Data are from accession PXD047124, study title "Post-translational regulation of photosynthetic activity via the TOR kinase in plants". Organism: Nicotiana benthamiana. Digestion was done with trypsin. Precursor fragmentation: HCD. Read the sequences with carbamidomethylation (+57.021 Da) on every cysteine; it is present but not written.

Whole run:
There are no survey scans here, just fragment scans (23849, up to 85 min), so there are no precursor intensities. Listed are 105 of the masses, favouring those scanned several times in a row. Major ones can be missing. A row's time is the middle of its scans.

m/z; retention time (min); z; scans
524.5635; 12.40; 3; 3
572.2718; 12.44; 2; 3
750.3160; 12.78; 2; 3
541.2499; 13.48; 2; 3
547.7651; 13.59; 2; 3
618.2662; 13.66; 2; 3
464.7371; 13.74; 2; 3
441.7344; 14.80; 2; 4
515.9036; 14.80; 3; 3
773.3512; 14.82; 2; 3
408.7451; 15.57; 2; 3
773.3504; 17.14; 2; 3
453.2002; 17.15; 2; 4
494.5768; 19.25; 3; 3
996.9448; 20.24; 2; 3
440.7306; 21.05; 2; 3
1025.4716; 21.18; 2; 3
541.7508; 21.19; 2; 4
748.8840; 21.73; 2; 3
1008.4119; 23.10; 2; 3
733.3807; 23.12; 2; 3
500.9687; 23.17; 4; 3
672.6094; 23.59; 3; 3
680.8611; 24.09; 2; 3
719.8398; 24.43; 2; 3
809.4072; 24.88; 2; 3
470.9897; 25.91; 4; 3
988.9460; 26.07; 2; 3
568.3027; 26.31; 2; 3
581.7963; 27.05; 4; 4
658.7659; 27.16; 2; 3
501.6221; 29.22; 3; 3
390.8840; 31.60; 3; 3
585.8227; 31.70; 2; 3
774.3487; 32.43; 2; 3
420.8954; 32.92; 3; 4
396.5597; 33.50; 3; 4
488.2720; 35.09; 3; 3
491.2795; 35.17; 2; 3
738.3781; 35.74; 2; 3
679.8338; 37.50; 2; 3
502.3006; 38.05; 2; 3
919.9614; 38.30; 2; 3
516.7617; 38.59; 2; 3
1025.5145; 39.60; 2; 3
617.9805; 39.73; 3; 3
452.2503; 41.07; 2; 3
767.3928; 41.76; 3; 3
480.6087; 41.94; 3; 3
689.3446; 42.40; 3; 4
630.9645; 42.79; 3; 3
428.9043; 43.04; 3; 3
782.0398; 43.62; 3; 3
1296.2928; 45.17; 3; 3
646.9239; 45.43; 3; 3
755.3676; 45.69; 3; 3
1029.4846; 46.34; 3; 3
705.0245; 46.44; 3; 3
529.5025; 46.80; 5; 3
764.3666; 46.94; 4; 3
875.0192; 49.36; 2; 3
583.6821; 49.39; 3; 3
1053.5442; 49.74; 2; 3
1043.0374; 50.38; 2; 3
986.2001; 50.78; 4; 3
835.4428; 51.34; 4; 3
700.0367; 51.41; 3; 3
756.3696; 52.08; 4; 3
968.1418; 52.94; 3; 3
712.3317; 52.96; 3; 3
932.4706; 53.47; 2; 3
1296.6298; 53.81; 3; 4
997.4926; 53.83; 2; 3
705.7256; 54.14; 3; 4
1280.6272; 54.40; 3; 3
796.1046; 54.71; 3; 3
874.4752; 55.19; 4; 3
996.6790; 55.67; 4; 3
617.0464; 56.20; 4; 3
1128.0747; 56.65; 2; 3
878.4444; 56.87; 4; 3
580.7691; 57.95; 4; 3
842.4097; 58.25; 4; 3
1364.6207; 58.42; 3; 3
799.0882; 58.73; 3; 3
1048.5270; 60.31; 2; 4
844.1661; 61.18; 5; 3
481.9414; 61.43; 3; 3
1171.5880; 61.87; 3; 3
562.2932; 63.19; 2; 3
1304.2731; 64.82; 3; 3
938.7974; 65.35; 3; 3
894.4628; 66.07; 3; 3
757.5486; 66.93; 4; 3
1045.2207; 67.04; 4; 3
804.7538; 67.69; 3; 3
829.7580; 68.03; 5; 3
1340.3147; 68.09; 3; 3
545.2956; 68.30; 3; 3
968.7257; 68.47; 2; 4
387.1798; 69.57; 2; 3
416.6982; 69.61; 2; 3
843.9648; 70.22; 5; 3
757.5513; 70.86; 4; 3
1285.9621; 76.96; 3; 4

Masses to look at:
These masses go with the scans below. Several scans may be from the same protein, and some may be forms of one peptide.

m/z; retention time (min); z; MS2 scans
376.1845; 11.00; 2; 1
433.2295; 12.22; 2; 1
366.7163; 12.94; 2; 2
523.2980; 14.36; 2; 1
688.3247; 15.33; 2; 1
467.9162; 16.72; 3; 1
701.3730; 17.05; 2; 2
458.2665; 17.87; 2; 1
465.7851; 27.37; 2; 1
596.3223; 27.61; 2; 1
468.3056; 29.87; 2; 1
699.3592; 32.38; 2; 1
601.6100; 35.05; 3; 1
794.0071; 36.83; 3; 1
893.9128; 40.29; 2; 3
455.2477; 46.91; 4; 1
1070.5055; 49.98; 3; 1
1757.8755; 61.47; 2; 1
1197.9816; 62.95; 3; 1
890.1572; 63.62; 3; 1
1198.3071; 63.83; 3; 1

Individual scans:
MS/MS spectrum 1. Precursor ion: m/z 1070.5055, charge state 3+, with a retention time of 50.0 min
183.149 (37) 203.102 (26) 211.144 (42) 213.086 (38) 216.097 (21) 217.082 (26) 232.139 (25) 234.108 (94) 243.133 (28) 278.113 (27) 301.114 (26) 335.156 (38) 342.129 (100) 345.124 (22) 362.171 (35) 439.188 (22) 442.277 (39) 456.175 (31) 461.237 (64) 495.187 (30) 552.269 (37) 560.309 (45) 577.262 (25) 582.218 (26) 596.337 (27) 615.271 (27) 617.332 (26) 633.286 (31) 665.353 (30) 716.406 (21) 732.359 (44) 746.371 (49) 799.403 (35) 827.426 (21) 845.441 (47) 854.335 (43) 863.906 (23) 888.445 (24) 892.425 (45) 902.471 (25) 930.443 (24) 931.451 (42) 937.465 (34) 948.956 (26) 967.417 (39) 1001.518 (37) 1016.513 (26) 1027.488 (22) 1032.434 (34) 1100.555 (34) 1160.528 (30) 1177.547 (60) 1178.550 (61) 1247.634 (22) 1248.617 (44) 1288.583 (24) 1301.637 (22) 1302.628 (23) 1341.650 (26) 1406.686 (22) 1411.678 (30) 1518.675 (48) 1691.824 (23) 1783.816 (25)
Peak assignments: 234.108 = y2 | 335.156 = y3 | 495.187 = y4 | 582.218 = y5 | 854.335 = y8 | 967.417 = y9 | 1177.547 = y11 | 1518.675 = y14 | 746.371 = b7 | 845.441 = b8 | 902.471 = b9 | 1301.637 = b13 | 1691.824 = b16 | 216.097 = y2-H2O | 217.082 = y2-NH3 | 1160.528 = y11-NH3 | 1288.583 = y12-H2O | 827.426 = b8-H2O | 301.114 = internal NAD | 342.129 = internal PDE | 362.171 = internal PTY | 456.175 = internal NPDE | 461.237 = internal PTYV | 552.269 = internal PDEPI | 560.309 = internal PTYVV | 596.337 = internal PIISNA | 617.332 = internal PTYVVG | 665.353 = internal PDEPII | 1178.550 = y11 isotope
Assignment: GDIPTYVVGVNADLYNPDEPIISNASCTTN
Conf.: 0.90
Lower-ranked matches: none close
From: Glyceraldehyde-3-phosphate dehydrogenase A, chloroplastic (GAPA, P09043, Nicotiana tabacum)

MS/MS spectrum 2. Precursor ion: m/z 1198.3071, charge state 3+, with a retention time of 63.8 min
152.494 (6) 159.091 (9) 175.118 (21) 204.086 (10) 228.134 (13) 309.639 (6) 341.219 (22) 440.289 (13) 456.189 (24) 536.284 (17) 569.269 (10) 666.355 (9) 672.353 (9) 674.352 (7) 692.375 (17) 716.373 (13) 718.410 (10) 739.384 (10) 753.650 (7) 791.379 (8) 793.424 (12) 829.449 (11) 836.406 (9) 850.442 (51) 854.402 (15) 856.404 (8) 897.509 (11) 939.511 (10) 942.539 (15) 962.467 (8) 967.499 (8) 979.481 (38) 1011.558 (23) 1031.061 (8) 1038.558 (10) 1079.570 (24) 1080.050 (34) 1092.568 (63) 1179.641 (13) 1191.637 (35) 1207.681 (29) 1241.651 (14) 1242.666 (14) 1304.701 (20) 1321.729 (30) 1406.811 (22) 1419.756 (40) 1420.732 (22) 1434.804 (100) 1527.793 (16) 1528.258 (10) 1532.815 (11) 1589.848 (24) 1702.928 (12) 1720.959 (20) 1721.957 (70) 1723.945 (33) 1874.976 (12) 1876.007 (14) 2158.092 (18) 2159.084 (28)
Peak assignments: 175.118 = y1 | 536.284 = y4 | 692.375 = y6 | 793.424 = y7 | 850.442 = y8 | 979.481 = y9 | 1092.568 = y10 | 1191.637 = y11 | 1304.701 = y12 | 1419.756 = y13 | 1532.815 = y14 | 1589.848 = y15 | 1702.928 = y16 | 1874.976 = y18 | 2158.092 = y20 | 1079.570 = y20++ | 1242.666 = y23++ | 341.219 = b3 | 440.289 = b4 | 897.509 = b8 | 1011.558 = b9 | 1207.681 = b11 | 1321.729 = b12 | 1434.804 = b13 | 674.352 = y6-H2O | 962.467 = y9-NH3 | 1406.811 = a13 | 228.134 = internal QV | 456.189 = internal PWGD | 569.269 = internal PWGDL | 159.091 = imm. W | 2159.084 = y20 isotope
Assignment: VIQVVSDRNPVNLPWGDLGIDLVIEGTGVFVDR isolated at M+1
Conf.: 0.45
Lower-ranked matches: anything else (0.55)
From: Glyceraldehyde-3-phosphate dehydrogenase A, chloroplastic (GAPA, P09043, Nicotiana tabacum), if the peptide is right

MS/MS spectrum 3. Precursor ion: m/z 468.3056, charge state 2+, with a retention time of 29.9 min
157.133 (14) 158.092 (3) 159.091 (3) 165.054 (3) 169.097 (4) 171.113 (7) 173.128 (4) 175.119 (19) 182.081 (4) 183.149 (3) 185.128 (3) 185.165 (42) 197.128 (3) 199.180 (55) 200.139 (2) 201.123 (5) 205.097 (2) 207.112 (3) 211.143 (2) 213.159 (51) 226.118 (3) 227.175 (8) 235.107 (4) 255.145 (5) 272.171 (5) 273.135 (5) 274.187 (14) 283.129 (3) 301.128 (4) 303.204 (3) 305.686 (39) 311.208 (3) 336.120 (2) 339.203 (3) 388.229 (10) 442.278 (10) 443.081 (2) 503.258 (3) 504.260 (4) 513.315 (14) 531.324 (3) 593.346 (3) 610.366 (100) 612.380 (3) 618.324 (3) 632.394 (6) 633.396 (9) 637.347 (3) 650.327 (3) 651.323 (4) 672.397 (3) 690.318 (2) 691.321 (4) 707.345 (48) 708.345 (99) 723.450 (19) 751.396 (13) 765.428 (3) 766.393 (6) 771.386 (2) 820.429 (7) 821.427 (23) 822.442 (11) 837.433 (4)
Peak assignments: 175.119 = y1 | 272.171 = y2 | 442.278 = y4 | 513.315 = y5 | 610.366 = y6 | 305.686 = y6++ | 723.450 = y7 | 213.159 = b2 | 158.092 = y1-NH3 | 255.145 = y2-NH3 | 185.165 = a2 | 169.097 = internal PA | 171.113 = internal GI | 183.149 = internal IP-CO | 199.180 = internal II-CO | 211.143 = internal IP | 226.118 = internal PAG | 227.175 = internal II | 339.203 = internal IPAG
Assignment: VIIPAGIPR
Conf.: 0.99
Lower-ranked matches: none close
From: malate dehydrogenase (LOC104228472, A0A1U7WX30, Nicotiana sylvestris)

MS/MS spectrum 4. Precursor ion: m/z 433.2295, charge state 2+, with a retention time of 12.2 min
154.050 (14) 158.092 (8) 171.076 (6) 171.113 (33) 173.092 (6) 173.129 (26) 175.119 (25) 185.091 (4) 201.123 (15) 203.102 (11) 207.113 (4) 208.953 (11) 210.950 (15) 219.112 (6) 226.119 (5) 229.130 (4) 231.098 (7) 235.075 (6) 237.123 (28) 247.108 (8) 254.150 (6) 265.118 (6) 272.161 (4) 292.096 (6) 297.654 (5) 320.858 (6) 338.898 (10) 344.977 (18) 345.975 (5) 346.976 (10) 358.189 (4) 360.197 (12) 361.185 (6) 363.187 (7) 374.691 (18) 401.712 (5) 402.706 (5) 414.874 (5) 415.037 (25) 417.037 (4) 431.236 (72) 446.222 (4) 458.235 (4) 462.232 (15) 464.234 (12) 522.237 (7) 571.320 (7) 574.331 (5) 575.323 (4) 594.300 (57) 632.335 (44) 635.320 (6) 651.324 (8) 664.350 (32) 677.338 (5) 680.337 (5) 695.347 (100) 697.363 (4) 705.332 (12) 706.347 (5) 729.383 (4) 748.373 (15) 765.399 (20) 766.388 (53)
Peak assignments: 175.119 = y1 | 360.197 = y3 | 431.236 = y4 | 594.300 = y5 | 297.654 = y5++ | 695.347 = y6 | 766.388 = y7 | 171.113 = b2 | 272.161 = b3 | 158.092 = y1-NH3 | 229.130 = y2-NH3 | 677.338 = y6-H2O | 748.373 = y7-H2O | 374.691 = y7-H2O++ | 254.150 = b3-H2O | 173.092 = internal AT | 237.123 = internal TY-CO | 247.108 = internal TY-H2O | 265.118 = internal TY
Assignment: VATYANAR
Conf.: 0.99
Lower-ranked matches: none close
From: a variant or close relative of H(+)-exporting diphosphatase (NbPPA1.1, A0A238MN04, Nicotiana benthamiana)

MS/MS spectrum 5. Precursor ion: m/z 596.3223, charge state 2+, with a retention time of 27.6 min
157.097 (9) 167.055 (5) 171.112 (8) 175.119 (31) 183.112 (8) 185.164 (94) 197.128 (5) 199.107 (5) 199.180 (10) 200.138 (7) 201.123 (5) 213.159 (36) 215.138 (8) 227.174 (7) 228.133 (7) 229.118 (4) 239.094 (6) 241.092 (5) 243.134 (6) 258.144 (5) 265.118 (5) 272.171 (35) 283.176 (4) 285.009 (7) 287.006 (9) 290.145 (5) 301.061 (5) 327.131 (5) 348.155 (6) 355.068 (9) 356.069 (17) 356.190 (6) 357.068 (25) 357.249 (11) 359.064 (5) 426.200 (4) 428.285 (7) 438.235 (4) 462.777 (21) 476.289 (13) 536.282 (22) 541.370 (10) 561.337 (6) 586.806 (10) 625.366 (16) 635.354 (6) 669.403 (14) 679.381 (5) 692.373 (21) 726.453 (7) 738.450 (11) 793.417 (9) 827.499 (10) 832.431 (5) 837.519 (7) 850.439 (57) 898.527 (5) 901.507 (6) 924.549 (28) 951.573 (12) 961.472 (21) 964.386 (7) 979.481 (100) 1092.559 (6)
Peak assignments: 175.119 = y1 | 290.145 = y2 | 536.282 = y4 | 635.354 = y5 | 692.373 = y6 | 793.417 = y7 | 850.439 = y8 | 979.481 = y9 | 1092.559 = y10 | 213.159 = b2 | 832.431 = y8-H2O | 961.472 = y9-H2O | 185.164 = a2 | 157.097 = internal GV | 215.138 = internal IE-CO | 243.134 = internal IE | 258.144 = internal TGV
Assignment: VIEGTGVFVDR
Conf.: 0.99
Lower-ranked matches: none close
From: Glyceraldehyde-3-phosphate dehydrogenase A, chloroplastic (GAPA, P09043, Nicotiana tabacum)

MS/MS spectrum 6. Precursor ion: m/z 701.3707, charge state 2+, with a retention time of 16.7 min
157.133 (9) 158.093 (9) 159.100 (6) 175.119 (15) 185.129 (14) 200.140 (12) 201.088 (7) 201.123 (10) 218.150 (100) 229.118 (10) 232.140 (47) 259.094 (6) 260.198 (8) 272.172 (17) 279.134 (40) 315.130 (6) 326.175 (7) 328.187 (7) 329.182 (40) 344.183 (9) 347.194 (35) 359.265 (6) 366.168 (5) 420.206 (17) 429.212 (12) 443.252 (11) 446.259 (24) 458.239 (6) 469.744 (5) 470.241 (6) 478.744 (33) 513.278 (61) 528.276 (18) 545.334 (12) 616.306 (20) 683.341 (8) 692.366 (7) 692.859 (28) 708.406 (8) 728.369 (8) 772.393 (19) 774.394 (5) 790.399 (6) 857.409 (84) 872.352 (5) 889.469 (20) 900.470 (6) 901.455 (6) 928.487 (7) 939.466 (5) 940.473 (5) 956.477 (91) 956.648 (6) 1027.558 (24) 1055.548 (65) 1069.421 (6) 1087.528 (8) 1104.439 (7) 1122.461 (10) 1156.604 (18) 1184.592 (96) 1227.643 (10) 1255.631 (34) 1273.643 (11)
Peak assignments: 218.150 = y2 | 347.194 = y3 | 446.259 = y4 | 545.334 = y5 | 889.469 = y9 | 513.278 = b4 | 728.369 = b7 | 857.409 = b8 | 429.212 = b8++ | 956.477 = b9 | 478.744 = b9++ | 1055.548 = b10 | 528.276 = b10++ | 1184.592 = b11 | 1255.631 = b12 | 200.140 = y2-H2O | 201.123 = y2-NH3 | 329.182 = y3-H2O | 420.206 = b8-H2O++ | 939.466 = b9-NH3 | 469.744 = b9-H2O++ | 928.487 = a9 | 1027.558 = a10 | 1156.604 = a11 | 692.366 = prec-H2O++ | 692.859 = prec-NH3++ | 201.088 = internal EA | 229.118 = internal EV | 328.187 = internal EVV | 470.241 = b9-H2O++ isotope | 940.473 = b9-NH3 isotope
Assignment: RIQDGGTEVVEAK
Conf.: 0.99
Lower-ranked matches: none close
From: malate dehydrogenase (LOC104228472, A0A1U7WX30, Nicotiana sylvestris)

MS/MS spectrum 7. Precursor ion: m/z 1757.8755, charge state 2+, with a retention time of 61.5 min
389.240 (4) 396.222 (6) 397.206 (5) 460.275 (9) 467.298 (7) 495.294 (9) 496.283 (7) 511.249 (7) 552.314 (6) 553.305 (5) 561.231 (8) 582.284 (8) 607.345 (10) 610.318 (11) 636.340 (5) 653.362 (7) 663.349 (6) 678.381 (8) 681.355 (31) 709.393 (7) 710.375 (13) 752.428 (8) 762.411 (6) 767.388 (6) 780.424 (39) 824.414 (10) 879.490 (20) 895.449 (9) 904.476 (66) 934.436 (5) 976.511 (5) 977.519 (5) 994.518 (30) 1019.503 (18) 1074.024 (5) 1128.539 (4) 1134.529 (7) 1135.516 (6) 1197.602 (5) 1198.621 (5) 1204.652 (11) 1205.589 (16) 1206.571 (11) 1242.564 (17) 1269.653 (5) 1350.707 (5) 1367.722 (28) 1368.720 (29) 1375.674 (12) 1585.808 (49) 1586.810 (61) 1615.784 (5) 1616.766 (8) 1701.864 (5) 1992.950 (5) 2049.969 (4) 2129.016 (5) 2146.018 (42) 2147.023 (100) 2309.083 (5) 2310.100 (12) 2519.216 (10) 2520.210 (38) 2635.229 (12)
Peak assignments: 389.240 = y3 | 460.275 = y4 | 607.345 = y5 | 678.381 = y6 | 904.476 = y8 | 1019.503 = y9 | 1134.529 = y10 | 1375.674 = y13 | 1585.808 = y15 | 2146.018 = y21 | 2309.083 = y22 | 2519.216 = y24 | 1615.784 = y31++ | 495.294 = b6 | 552.314 = b7 | 681.355 = b8 | 780.424 = b9 | 2129.016 = y21-NH3 | 663.349 = b8-H2O | 762.411 = b9-H2O | 467.298 = a6 | 653.362 = a8 | 752.428 = a9 | 397.206 = internal PLGE | 561.231 = internal PGGSFD | 1586.810 = y15 isotope | 2147.023 = y21 isotope | 2310.100 = y22 isotope
Assignment: VAGGPLGEVTDPLYPGGSFDPLGLADDPEAFAELK
Conf.: 0.98
Lower-ranked matches: none close
From: Chlorophyll a-b binding protein 7, chloroplastic (CAB7, P27491, Nicotiana tabacum)

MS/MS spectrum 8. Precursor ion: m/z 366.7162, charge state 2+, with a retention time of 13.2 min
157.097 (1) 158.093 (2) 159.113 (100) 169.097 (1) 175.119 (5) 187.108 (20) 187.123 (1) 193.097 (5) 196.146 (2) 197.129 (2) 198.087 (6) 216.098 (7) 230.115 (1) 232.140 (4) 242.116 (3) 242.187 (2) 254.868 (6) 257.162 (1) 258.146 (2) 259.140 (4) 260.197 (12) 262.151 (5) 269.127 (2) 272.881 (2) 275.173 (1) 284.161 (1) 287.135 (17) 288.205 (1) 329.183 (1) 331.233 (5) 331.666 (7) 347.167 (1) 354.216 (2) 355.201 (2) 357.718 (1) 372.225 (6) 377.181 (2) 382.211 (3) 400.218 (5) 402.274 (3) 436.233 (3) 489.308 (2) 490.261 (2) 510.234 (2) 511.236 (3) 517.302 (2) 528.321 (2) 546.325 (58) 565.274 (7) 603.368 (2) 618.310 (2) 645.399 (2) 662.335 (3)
Peak assignments: 260.197 = y2 | 331.233 = y3 | 402.274 = y4 | 489.308 = y5 | 546.325 = y6 | 645.399 = y7 | 187.108 = b2 | 242.187 = y2-H2O | 528.321 = y6-H2O | 169.097 = b2-H2O | 159.113 = a2 | 357.718 = prec-H2O++ | 157.097 = internal VG | 198.087 = internal GSA-H2O | 216.098 = internal GSA | 230.115 = internal SAA | 287.135 = internal GSAA
Assignment: SVGSAALK
Conf.: 0.99
Lower-ranked matches: none close
From: H(+)-exporting diphosphatase (NbPPA1.1, A0A238MN04, Nicotiana benthamiana)

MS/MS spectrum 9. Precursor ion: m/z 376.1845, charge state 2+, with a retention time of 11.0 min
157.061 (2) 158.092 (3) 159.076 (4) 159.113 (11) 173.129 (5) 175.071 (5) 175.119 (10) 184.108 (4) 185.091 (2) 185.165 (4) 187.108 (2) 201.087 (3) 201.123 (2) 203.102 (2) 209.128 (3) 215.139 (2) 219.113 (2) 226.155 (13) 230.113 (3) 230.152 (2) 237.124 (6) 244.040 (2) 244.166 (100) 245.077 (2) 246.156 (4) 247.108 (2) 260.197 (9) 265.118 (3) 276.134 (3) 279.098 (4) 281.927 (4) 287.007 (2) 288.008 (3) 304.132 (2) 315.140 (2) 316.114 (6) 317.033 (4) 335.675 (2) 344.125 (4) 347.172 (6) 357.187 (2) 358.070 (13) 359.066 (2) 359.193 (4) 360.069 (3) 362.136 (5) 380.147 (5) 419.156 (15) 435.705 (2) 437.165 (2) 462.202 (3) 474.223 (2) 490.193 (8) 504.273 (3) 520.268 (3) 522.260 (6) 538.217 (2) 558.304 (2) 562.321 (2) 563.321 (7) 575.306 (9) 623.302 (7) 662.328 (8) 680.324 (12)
Peak assignments: 244.166 = y2 | 359.193 = y3 | 522.260 = y4 | 623.302 = y5 | 680.324 = y6 | 230.113 = b3 | 226.155 = y2-H2O | 490.193 = b5-H2O | 362.136 = internal TYD-H2O | 380.147 = internal TYD | 437.165 = internal GTYD
Assignment: AGTYDPK
Conf.: 0.98
Lower-ranked matches: none close
From: malate dehydrogenase (LOC104228472, A0A1U7WX30, Nicotiana sylvestris)

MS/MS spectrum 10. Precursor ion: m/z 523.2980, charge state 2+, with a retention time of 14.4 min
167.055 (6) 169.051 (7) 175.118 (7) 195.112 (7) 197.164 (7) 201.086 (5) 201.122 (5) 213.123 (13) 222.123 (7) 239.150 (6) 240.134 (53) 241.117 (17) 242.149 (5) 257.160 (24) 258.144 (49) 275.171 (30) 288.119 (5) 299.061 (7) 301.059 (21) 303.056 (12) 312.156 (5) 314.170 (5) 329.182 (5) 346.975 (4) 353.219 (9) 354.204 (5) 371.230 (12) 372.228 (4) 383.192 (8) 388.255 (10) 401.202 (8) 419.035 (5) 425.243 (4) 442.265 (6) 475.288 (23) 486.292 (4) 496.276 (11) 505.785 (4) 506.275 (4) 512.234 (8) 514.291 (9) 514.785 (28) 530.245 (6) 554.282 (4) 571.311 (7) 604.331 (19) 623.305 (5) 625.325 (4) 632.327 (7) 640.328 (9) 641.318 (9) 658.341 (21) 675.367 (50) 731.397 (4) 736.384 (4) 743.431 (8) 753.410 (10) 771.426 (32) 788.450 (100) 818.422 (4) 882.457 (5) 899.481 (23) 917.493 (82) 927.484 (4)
Peak assignments: 275.171 = y2 | 388.255 = y3 | 475.288 = y4 | 604.331 = y5 | 675.367 = y6 | 788.450 = y7 | 917.493 = y8 | 258.144 = b2 | 371.230 = b3 | 442.265 = b4 | 571.311 = b5 | 658.341 = b6 | 771.426 = b7 | 899.481 = b8 | 257.160 = y2-H2O | 329.182 = y6-H2O++ | 240.134 = b2-H2O | 241.117 = b2-NH3 | 353.219 = b3-H2O | 354.204 = b3-NH3 | 425.243 = b4-NH3 | 213.123 = b4-NH3++ | 554.282 = b5-NH3 | 640.328 = b6-H2O | 641.318 = b6-NH3 | 753.410 = b7-H2O | 882.457 = b8-NH3 | 743.431 = a7 | 514.291 = prec-H2O++ | 514.785 = prec-NH3++ | 201.086 = internal AE | 201.122 = internal SI | 242.149 = internal IQ | 288.119 = internal AES | 314.170 = internal ELA | 401.202 = internal LAES
Assignment: KELAESIQK
Conf.: 0.99
Lower-ranked matches: none close
From: malate dehydrogenase (LOC104228472, A0A1U7WX30, Nicotiana sylvestris)

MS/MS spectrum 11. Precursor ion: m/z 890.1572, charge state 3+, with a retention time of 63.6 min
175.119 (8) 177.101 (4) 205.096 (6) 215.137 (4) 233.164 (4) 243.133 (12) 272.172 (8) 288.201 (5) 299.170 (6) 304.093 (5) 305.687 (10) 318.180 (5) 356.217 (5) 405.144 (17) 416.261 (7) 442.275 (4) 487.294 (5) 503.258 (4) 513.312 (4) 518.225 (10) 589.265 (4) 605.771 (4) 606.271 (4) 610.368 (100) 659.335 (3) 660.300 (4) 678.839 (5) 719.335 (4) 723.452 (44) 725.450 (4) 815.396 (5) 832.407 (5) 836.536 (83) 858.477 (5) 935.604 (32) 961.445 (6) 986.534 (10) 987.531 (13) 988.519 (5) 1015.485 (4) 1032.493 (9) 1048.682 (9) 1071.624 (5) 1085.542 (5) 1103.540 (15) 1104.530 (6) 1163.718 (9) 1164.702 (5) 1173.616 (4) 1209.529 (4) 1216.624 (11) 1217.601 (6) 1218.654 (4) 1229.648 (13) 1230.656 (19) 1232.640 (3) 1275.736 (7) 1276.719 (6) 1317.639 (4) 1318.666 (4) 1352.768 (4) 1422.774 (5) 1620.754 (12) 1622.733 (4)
Against scan 3, this peptide measures about 1732.85 Da heavier. The peaks in common include scan 3's y1, y2, y4, y5, y6, y6++ and y7.
Peak assignments: 175.119 = y1 | 272.172 = y2 | 442.275 = y4 | 513.312 = y5 | 610.368 = y6 | 305.687 = y6++ | 723.452 = y7 | 836.536 = y8 | 935.604 = y9 | 1048.682 = y10 | 1163.718 = y11 | 205.096 = b2 | 318.180 = b3 | 503.258 = b5 | 719.335 = b7 | 832.407 = b8 | 961.445 = b9 | 1032.493 = b10 | 1103.540 = b11 | 1216.624 = b12 | 1620.754 = b16 | 1276.719 = y12-H2O | 815.396 = b8-NH3 | 1015.485 = b10-NH3 | 1085.542 = b11-H2O | 177.101 = a2 | 215.137 = internal LT | 243.133 = internal EL | 299.170 = internal LGQ | 304.093 = internal GMD | 405.144 = internal TGMD
Assignment: GFLGQSELEAALTGMDLVIIPAGIPR
Conf.: 0.90
Lower-ranked matches: none close
From: malate dehydrogenase (LOC104228472, A0A1U7WX30, Nicotiana sylvestris)

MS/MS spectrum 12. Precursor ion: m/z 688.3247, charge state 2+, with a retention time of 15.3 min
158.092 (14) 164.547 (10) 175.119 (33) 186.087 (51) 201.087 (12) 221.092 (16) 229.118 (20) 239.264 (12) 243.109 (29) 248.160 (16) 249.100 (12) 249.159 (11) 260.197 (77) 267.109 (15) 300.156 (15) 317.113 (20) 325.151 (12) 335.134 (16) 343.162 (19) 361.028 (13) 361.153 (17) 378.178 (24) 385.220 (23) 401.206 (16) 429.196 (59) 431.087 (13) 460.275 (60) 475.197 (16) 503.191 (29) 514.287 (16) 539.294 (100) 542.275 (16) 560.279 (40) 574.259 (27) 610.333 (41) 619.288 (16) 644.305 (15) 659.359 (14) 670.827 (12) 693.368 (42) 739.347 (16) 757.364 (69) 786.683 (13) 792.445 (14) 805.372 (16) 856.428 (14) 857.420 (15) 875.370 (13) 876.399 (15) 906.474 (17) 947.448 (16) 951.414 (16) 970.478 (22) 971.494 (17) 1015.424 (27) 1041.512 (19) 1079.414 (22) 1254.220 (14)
Peak assignments: 248.160 = y2 | 385.220 = y3 | 539.294 = y5 | 610.333 = y6 | 757.364 = y7 | 856.428 = y8 | 970.478 = y9 | 1041.512 = y10 | 221.092 = b2 | 335.134 = b4 | 619.288 = b7 | 693.368 = y7-CH4SO | 739.347 = y7-H2O | 906.474 = y9-CH4SO | 503.191 = b6-NH3 | 186.087 = internal GGA | 243.109 = internal GAN | 361.153 = internal NVM[+15.9949]
Assignment: YGGGANVM[+15.9949]APGHTK
Conf.: 0.99
Lower-ranked matches: none close
From: Aquaporin PIP2-4 (LOC104229290, A0A1U7WNQ1, Nicotiana sylvestris)

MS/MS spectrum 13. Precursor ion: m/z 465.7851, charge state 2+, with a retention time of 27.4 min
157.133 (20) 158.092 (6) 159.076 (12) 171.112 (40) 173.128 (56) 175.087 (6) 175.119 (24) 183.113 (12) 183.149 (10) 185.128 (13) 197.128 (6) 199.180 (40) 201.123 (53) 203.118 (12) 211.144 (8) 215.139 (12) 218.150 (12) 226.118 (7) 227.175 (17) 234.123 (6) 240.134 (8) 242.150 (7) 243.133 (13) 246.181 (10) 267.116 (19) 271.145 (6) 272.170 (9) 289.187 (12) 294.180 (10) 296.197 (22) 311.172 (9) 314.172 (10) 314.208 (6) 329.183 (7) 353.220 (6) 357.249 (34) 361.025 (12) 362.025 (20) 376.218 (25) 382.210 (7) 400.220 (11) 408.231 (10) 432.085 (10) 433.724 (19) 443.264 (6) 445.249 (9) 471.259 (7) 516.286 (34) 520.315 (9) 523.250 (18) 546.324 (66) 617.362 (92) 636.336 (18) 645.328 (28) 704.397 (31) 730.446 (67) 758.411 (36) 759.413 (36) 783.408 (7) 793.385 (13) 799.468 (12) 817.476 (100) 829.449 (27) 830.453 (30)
Peak assignments: 218.150 = y2 | 289.187 = y3 | 376.218 = y4 | 546.324 = y6 | 617.362 = y7 | 730.446 = y8 | 817.476 = y9 | 201.123 = b2 | 314.208 = b3 | 799.468 = y9-H2O | 183.113 = b2-H2O | 296.197 = b3-H2O | 173.128 = a2 | 157.133 = internal LA-CO | 159.076 = internal SA | 171.112 = internal GL | 185.128 = internal LA | 242.150 = internal LAG | 329.183 = internal SLAG
Assignment: ISLAGLSAAK
Conf.: 0.99
Lower-ranked matches: none close
From: Aspartate aminotransferase (LOC104237430, A0A1U7XJU6, Nicotiana sylvestris)

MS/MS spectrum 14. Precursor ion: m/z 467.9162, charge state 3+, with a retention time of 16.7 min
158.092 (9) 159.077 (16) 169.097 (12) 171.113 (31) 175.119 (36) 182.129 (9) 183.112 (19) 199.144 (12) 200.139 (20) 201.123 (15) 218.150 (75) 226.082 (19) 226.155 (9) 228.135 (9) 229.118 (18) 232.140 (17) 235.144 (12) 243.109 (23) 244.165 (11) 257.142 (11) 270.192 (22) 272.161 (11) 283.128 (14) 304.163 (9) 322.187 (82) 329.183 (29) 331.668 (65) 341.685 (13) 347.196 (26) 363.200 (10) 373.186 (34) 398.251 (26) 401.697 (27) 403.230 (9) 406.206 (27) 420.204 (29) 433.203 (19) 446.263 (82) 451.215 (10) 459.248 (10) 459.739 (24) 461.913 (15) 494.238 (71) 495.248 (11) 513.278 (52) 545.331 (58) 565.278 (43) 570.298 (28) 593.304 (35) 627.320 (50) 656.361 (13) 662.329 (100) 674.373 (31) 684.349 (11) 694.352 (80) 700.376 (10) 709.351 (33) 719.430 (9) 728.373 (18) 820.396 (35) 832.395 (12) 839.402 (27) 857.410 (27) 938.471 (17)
Same neutral mass as scan 6, in a different charge state and at about the same time. The peaks in common include that scan's b4, b7, b8, y2, y3, y4 and y5.
Peak assignments: 218.150 = y2 | 347.196 = y3 | 446.263 = y4 | 545.331 = y5 | 674.373 = y6 | 270.192 = b2 | 398.251 = b3 | 513.278 = b4 | 257.142 = b4++ | 570.298 = b5 | 627.320 = b6 | 728.373 = b7 | 857.410 = b8 | 200.139 = y2-H2O | 201.123 = y2-NH3 | 329.183 = y3-H2O | 656.361 = y6-H2O | 494.238 = y10-NH3++ | 839.402 = b8-H2O | 420.204 = b8-H2O++ | 938.471 = b9-H2O | 700.376 = a7 | 461.913 = prec-H2O+++ | 159.077 = internal GT | 199.144 = internal VV | 229.118 = internal EV
Assignment: RIQDGGTEVVEAK
Conf.: 0.99
Lower-ranked matches: none close
From: malate dehydrogenase (LOC104228472, A0A1U7WX30, Nicotiana sylvestris)

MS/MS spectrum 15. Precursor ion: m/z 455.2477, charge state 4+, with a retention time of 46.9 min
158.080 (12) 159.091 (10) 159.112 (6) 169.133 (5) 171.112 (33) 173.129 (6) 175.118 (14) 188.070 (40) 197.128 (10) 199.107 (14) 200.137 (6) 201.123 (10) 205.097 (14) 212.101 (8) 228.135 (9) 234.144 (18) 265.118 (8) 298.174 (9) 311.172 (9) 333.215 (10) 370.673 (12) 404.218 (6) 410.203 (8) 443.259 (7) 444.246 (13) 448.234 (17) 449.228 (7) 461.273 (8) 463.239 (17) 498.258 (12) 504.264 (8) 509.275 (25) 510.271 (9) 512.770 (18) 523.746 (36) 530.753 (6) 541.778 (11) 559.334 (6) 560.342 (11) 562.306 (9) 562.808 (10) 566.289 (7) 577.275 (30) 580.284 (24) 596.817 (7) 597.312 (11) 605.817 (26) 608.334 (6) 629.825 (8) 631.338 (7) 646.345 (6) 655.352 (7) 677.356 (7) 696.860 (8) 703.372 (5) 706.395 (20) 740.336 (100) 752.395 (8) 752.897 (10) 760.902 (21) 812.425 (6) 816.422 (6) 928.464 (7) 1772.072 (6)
Peak assignments: 234.144 = y2 | 333.215 = y3 | 461.273 = y4 | 560.342 = y5 | 463.239 = y8++ | 512.770 = y9++ | 562.306 = y10++ | 605.817 = y11++ | 655.352 = y12++ | 760.902 = y14++ | 197.128 = b2 | 298.174 = b3 | 509.275 = b5 | 608.334 = b6 | 443.259 = y4-H2O | 444.246 = y4-NH3 | 504.264 = y9-NH3++ | 596.817 = y11-H2O++ | 597.312 = y11-NH3++ | 646.345 = y12-H2O++ | 703.372 = y13-H2O++ | 752.395 = y14-NH3++ | 677.356 = b7-H2O | 169.133 = a2 | 311.172 = internal PNV | 410.203 = internal PTPN | 562.808 = y10++ isotope | 752.897 = y14-NH3++ isotope
Assignment: VPTPNVSVVDLVVQVSK and a calcium ion in place of two protons (+37.947 Da), position not fixed by the fragments
Conf.: 0.90
Lower-ranked matches: none close
From: Glyceraldehyde-3-phosphate dehydrogenase A, chloroplastic (GAPA, P09043, Nicotiana tabacum)

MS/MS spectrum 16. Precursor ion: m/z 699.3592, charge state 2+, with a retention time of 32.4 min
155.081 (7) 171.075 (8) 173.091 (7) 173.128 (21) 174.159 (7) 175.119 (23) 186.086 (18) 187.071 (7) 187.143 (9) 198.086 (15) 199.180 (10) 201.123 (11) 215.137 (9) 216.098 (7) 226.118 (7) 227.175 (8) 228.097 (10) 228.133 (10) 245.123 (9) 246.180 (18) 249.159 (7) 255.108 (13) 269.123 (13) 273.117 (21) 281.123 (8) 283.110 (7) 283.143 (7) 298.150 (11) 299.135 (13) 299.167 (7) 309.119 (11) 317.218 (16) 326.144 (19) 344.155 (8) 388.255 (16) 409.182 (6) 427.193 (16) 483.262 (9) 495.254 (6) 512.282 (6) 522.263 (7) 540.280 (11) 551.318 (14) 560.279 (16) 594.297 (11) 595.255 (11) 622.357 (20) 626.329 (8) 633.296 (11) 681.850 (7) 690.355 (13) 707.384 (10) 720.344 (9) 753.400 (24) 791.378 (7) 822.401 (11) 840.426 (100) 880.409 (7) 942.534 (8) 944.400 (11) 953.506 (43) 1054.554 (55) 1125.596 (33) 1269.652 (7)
Peak assignments: 246.180 = y2 | 317.218 = y3 | 388.255 = y4 | 551.318 = y5 | 622.357 = y6 | 753.400 = y7 | 840.426 = y8 | 953.506 = y9 | 1054.554 = y10 | 1125.596 = y11 | 1269.652 = y13 | 186.086 = b3 | 273.117 = b4 | 344.155 = b5 | 626.329 = y13-H2O++ | 255.108 = b4-H2O | 326.144 = b5-H2O | 427.193 = b6-H2O | 540.280 = b7-H2O | 245.123 = a4 | 690.355 = prec-H2O++ | 155.081 = internal AT-H2O | 173.091 = internal AT | 173.128 = internal LS-CO | 187.143 = internal TL-CO | 198.086 = internal AGS-H2O | 201.123 = internal LS | 215.137 = internal TL | 216.098 = internal AGS
Assignment: GAGSATLSMAYAAVK
Conf.: 0.99
Lower-ranked matches: none close
From: malate dehydrogenase (LOC104228472, A0A1U7WX30, Nicotiana sylvestris)

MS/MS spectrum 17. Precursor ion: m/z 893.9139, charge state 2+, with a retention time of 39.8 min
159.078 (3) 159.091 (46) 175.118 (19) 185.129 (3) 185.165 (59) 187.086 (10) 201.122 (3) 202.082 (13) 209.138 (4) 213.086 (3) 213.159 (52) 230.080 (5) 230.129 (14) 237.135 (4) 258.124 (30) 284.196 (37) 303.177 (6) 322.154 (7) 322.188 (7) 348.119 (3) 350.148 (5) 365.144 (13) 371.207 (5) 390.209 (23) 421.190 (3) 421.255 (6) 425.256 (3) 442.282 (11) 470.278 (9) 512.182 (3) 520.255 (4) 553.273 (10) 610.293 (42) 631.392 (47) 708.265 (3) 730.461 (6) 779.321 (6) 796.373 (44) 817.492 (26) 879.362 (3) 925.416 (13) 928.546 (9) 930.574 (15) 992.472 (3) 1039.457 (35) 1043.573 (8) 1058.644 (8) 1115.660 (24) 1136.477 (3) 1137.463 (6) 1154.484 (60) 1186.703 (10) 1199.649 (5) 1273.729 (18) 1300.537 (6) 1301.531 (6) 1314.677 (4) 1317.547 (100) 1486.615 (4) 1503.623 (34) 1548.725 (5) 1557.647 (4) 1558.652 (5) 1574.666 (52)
Peak assignments: 175.118 = y1 | 303.177 = y2 | 390.209 = y3 | 553.273 = y4 | 610.293 = y5 | 796.373 = y6 | 925.416 = y7 | 1039.457 = y8 | 1154.484 = y9 | 1317.547 = y10 | 1503.623 = y11 | 1574.666 = y12 | 213.159 = b2 | 284.196 = b3 | 470.278 = b4 | 1136.477 = y9-H2O | 1137.463 = y9-NH3 | 1557.647 = y12-NH3 | 779.321 = y12-NH3++ | 185.165 = a2 | 442.282 = a4 | 185.129 = internal IA | 230.129 = internal AW-CO | 258.124 = internal AW | 322.154 = internal WY-CO | 350.148 = internal WY | 371.207 = internal IAW | 421.190 = internal AWY | 159.091 = imm. W | 1558.652 = y12-NH3 isotope
Assignment: VIAWYDNEWGYSQR
Conf.: 0.99
Lower-ranked matches: none close
From: Glyceraldehyde-3-phosphate dehydrogenase A, chloroplastic (GAPA, P09043, Nicotiana tabacum)

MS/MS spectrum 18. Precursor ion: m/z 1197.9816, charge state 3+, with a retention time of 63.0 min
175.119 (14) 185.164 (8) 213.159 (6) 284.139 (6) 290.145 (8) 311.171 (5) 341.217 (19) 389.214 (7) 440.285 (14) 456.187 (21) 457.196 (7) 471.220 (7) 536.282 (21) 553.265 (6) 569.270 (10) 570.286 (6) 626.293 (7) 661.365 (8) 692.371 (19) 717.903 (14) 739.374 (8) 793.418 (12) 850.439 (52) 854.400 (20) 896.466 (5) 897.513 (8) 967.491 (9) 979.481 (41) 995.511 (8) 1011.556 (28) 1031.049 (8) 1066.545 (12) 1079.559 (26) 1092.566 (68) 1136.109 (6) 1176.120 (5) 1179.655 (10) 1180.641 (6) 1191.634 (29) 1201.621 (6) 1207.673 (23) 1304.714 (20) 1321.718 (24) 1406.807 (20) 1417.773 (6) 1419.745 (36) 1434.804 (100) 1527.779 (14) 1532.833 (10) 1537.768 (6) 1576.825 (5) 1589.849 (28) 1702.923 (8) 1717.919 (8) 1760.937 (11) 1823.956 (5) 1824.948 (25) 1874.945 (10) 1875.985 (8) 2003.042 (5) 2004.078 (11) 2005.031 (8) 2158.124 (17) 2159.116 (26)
Against scan 5, this peptide measures about 2400.29 Da heavier. Shared peaks include scan 5's y1, y2, y4, y6, y7, y8, y9 and y10.
Peak assignments: 175.119 = y1 | 290.145 = y2 | 389.214 = y3 | 536.282 = y4 | 692.371 = y6 | 793.418 = y7 | 850.439 = y8 | 979.481 = y9 | 1092.566 = y10 | 1191.634 = y11 | 1304.714 = y12 | 1419.745 = y13 | 1532.833 = y14 | 1589.849 = y15 | 1702.923 = y16 | 2158.124 = y20 | 1079.559 = y20++ | 1136.109 = y21++ | 1576.825 = y29++ | 213.159 = b2 | 341.217 = b3 | 440.285 = b4 | 897.513 = b8 | 1011.556 = b9 | 1207.673 = b11 | 1321.718 = b12 | 661.365 = b12++ | 1434.804 = b13 | 717.903 = b13++ | 1717.919 = b15 | 1417.773 = b13-NH3 | 185.164 = a2 | 1406.807 = a13 | 284.139 = internal PW | 311.171 = internal NPV | 456.187 = internal PWGD | 569.270 = internal PWGDL | 626.293 = internal PWGDLG | 2159.116 = y20 isotope
Assignment: VIQVVSDRNPVNLPWGDLGIDLVIEGTGVFVDR
Conf.: 0.99
Lower-ranked matches: none close
From: Glyceraldehyde-3-phosphate dehydrogenase A, chloroplastic (GAPA, P09043, Nicotiana tabacum)

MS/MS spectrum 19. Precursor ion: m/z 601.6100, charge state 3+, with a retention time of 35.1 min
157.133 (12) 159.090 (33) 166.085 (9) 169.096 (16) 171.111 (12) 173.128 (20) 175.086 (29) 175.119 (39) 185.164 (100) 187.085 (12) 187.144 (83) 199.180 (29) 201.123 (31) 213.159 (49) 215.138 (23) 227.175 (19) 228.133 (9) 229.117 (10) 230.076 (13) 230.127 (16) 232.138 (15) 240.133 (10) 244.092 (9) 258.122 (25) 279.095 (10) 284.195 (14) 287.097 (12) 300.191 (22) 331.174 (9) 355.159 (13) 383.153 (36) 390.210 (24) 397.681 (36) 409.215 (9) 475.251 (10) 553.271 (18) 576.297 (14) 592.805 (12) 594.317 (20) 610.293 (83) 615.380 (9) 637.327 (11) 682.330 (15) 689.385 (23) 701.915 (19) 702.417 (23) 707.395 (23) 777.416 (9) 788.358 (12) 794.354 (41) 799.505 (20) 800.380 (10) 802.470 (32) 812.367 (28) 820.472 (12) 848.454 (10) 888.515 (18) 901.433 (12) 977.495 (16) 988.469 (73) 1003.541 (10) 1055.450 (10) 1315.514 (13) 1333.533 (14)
Relative to scan 17, the neutral mass is about 15.99 Da heavier. Shared peaks include scan 17's b2, b3, y1, y3, y4 and y5. Shifted by that mass: scan 17's y6 to 812.367, y8 to 1055.450, y10 to 1333.533.
Peak assignments: 175.119 = y1 | 390.210 = y3 | 553.271 = y4 | 610.293 = y5 | 812.367 = y6 | 1055.450 = y8 | 1333.533 = y10 | 213.159 = b2 | 284.195 = b3 | 794.354 = y6-H2O | 397.681 = y6-H2O++ | 185.164 = a2 | 159.090 = imm. W
Assignment: VIAWYDNEW[+15.9949]GYSQR
Conf.: 0.90
Lower-ranked matches: none close
From: Glyceraldehyde-3-phosphate dehydrogenase A, chloroplastic (GAPA, P09043, Nicotiana tabacum)

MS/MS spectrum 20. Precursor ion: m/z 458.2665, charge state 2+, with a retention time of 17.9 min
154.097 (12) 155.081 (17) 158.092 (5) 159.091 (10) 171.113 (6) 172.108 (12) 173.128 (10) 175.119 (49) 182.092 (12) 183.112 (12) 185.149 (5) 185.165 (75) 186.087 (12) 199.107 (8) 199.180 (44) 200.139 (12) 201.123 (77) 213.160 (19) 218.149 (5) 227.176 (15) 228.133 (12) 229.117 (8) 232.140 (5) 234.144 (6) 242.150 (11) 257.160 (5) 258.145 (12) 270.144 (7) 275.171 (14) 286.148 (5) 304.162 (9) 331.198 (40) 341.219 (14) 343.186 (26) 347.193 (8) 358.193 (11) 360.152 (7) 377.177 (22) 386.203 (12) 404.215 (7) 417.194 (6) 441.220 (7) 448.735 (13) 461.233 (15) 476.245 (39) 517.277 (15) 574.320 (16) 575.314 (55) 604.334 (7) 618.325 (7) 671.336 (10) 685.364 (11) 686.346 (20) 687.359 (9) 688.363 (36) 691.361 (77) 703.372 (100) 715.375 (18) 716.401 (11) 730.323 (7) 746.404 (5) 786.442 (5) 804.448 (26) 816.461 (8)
Compared with scan 18, the neutral mass is about 2676.40 Da lighter. Shared peaks include that scan's b2, b3 and y1.
Peak assignments: 175.119 = y1 | 377.177 = y3 | 476.245 = y4 | 575.314 = y5 | 703.372 = y6 | 816.461 = y7 | 213.160 = b2 | 341.219 = b3 | 158.092 = y1-NH3 | 360.152 = y3-NH3 | 685.364 = y6-H2O | 686.346 = y6-NH3 | 343.186 = y6-H2O++ | 185.165 = a2
Assignment: VIQVVSDR
Conf.: 0.99
Lower-ranked matches: none close
From: Glyceraldehyde-3-phosphate dehydrogenase A, chloroplastic (GAPA, P09043, Nicotiana tabacum)

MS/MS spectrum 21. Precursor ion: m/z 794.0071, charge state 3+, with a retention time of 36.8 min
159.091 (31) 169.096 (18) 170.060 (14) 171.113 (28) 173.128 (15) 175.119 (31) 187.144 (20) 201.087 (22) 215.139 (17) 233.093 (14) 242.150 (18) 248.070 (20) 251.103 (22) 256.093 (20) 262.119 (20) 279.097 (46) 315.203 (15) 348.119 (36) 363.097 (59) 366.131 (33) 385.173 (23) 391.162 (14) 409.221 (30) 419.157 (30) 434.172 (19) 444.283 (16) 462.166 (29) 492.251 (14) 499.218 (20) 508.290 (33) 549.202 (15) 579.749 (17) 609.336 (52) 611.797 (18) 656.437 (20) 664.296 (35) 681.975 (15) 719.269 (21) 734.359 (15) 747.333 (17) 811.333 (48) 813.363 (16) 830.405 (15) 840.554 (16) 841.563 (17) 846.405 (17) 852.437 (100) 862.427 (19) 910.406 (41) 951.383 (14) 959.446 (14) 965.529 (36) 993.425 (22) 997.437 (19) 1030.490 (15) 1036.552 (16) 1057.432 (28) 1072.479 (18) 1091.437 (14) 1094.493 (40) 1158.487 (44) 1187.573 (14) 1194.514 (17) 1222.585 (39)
Peak assignments: 492.251 = y4 | 664.296 = y6 | 811.333 = y7 | 910.406 = y8 | 1057.432 = y9 | 1158.487 = y10 | 579.749 = y10++ | 248.070 = b2 | 363.097 = b3 | 462.166 = b4 | 549.202 = b5 | 951.383 = b9 | 747.333 = y7-CH4SO | 846.405 = y8-CH4SO | 1094.493 = y10-CH4SO | 813.363 = y15-H2O++ | 719.269 = b7-H2O | 1091.437 = b11-H2O | 434.172 = a4
Assignment: CSDVSSTVDASLTM[+15.9949]VM[+15.9949]GDDMVK
Conf.: 0.99
Lower-ranked matches: none close
From: Glyceraldehyde-3-phosphate dehydrogenase A, chloroplastic (GAPA, P09043, Nicotiana tabacum)

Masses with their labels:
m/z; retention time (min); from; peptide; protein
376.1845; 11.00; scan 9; AGTYDPK; malate dehydrogenase (A0A1U7WX30)
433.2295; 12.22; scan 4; VATYANAR; a variant or close relative of NbPPA1.1
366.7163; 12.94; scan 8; SVGSAALK; NbPPA1.1
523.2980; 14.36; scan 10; KELAESIQK; malate dehydrogenase (A0A1U7WX30)
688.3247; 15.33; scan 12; YGGGANVM[+15.9949]APGHTK; Aquaporin PIP2-4 (A0A1U7WNQ1)
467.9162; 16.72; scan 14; RIQDGGTEVVEAK; malate dehydrogenase (A0A1U7WX30)
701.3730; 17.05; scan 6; RIQDGGTEVVEAK; malate dehydrogenase (A0A1U7WX30)
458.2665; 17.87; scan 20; VIQVVSDR; GAPA
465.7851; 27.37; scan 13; ISLAGLSAAK; Aspartate aminotransferase (A0A1U7XJU6)
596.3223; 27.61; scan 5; VIEGTGVFVDR; GAPA
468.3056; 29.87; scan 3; VIIPAGIPR; malate dehydrogenase (A0A1U7WX30)
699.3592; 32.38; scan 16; GAGSATLSMAYAAVK; malate dehydrogenase (A0A1U7WX30)
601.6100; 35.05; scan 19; VIAWYDNEW[+15.9949]GYSQR; GAPA
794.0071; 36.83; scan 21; CSDVSSTVDASLTM[+15.9949]VM[+15.9949]GDDMVK; GAPA
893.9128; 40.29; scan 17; VIAWYDNEWGYSQR; GAPA
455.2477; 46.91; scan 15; VPTPNVSVVDLVVQVSK plus a calcium ion in place of two protons (+37.947 Da), site not determined; GAPA
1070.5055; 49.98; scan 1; GDIPTYVVGVNADLYNPDEPIISNASCTTN; GAPA
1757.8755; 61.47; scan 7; VAGGPLGEVTDPLYPGGSFDPLGLADDPEAFAELK; CAB7
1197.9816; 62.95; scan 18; VIQVVSDRNPVNLPWGDLGIDLVIEGTGVFVDR; GAPA
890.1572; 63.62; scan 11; GFLGQSELEAALTGMDLVIIPAGIPR; malate dehydrogenase (A0A1U7WX30)
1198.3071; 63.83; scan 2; VIQVVSDRNPVNLPWGDLGIDLVIEGTGVFVDR isolated at M+1 (only a guess); GAPA, if the peptide is right

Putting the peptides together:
- Scans 1, 5, 15, 17, 18, 19, 20 and 21: 7 peptides of Glyceraldehyde-3-phosphate dehydrogenase A, chloroplastic (GAPA, P09043, Nicotiana tabacum). These scans cover residues 129-161, 183-212, 291-307 and 344-379 of its 392 residues. Scan 2 may belong here too.
- Scans 3, 6, 9, 10, 11, 14 and 16: 6 peptides of malate dehydrogenase (LOC104228472, A0A1U7WX30, Nicotiana sylvestris). These scans cover residues 100-125, 179-185, 250-262, 264-278 and 342-350 of its 357 residues.
- Scans 4 and 8: 2 peptides of H(+)-exporting diphosphatase (NbPPA1.1, A0A238MN04, Nicotiana benthamiana) or of its close relatives.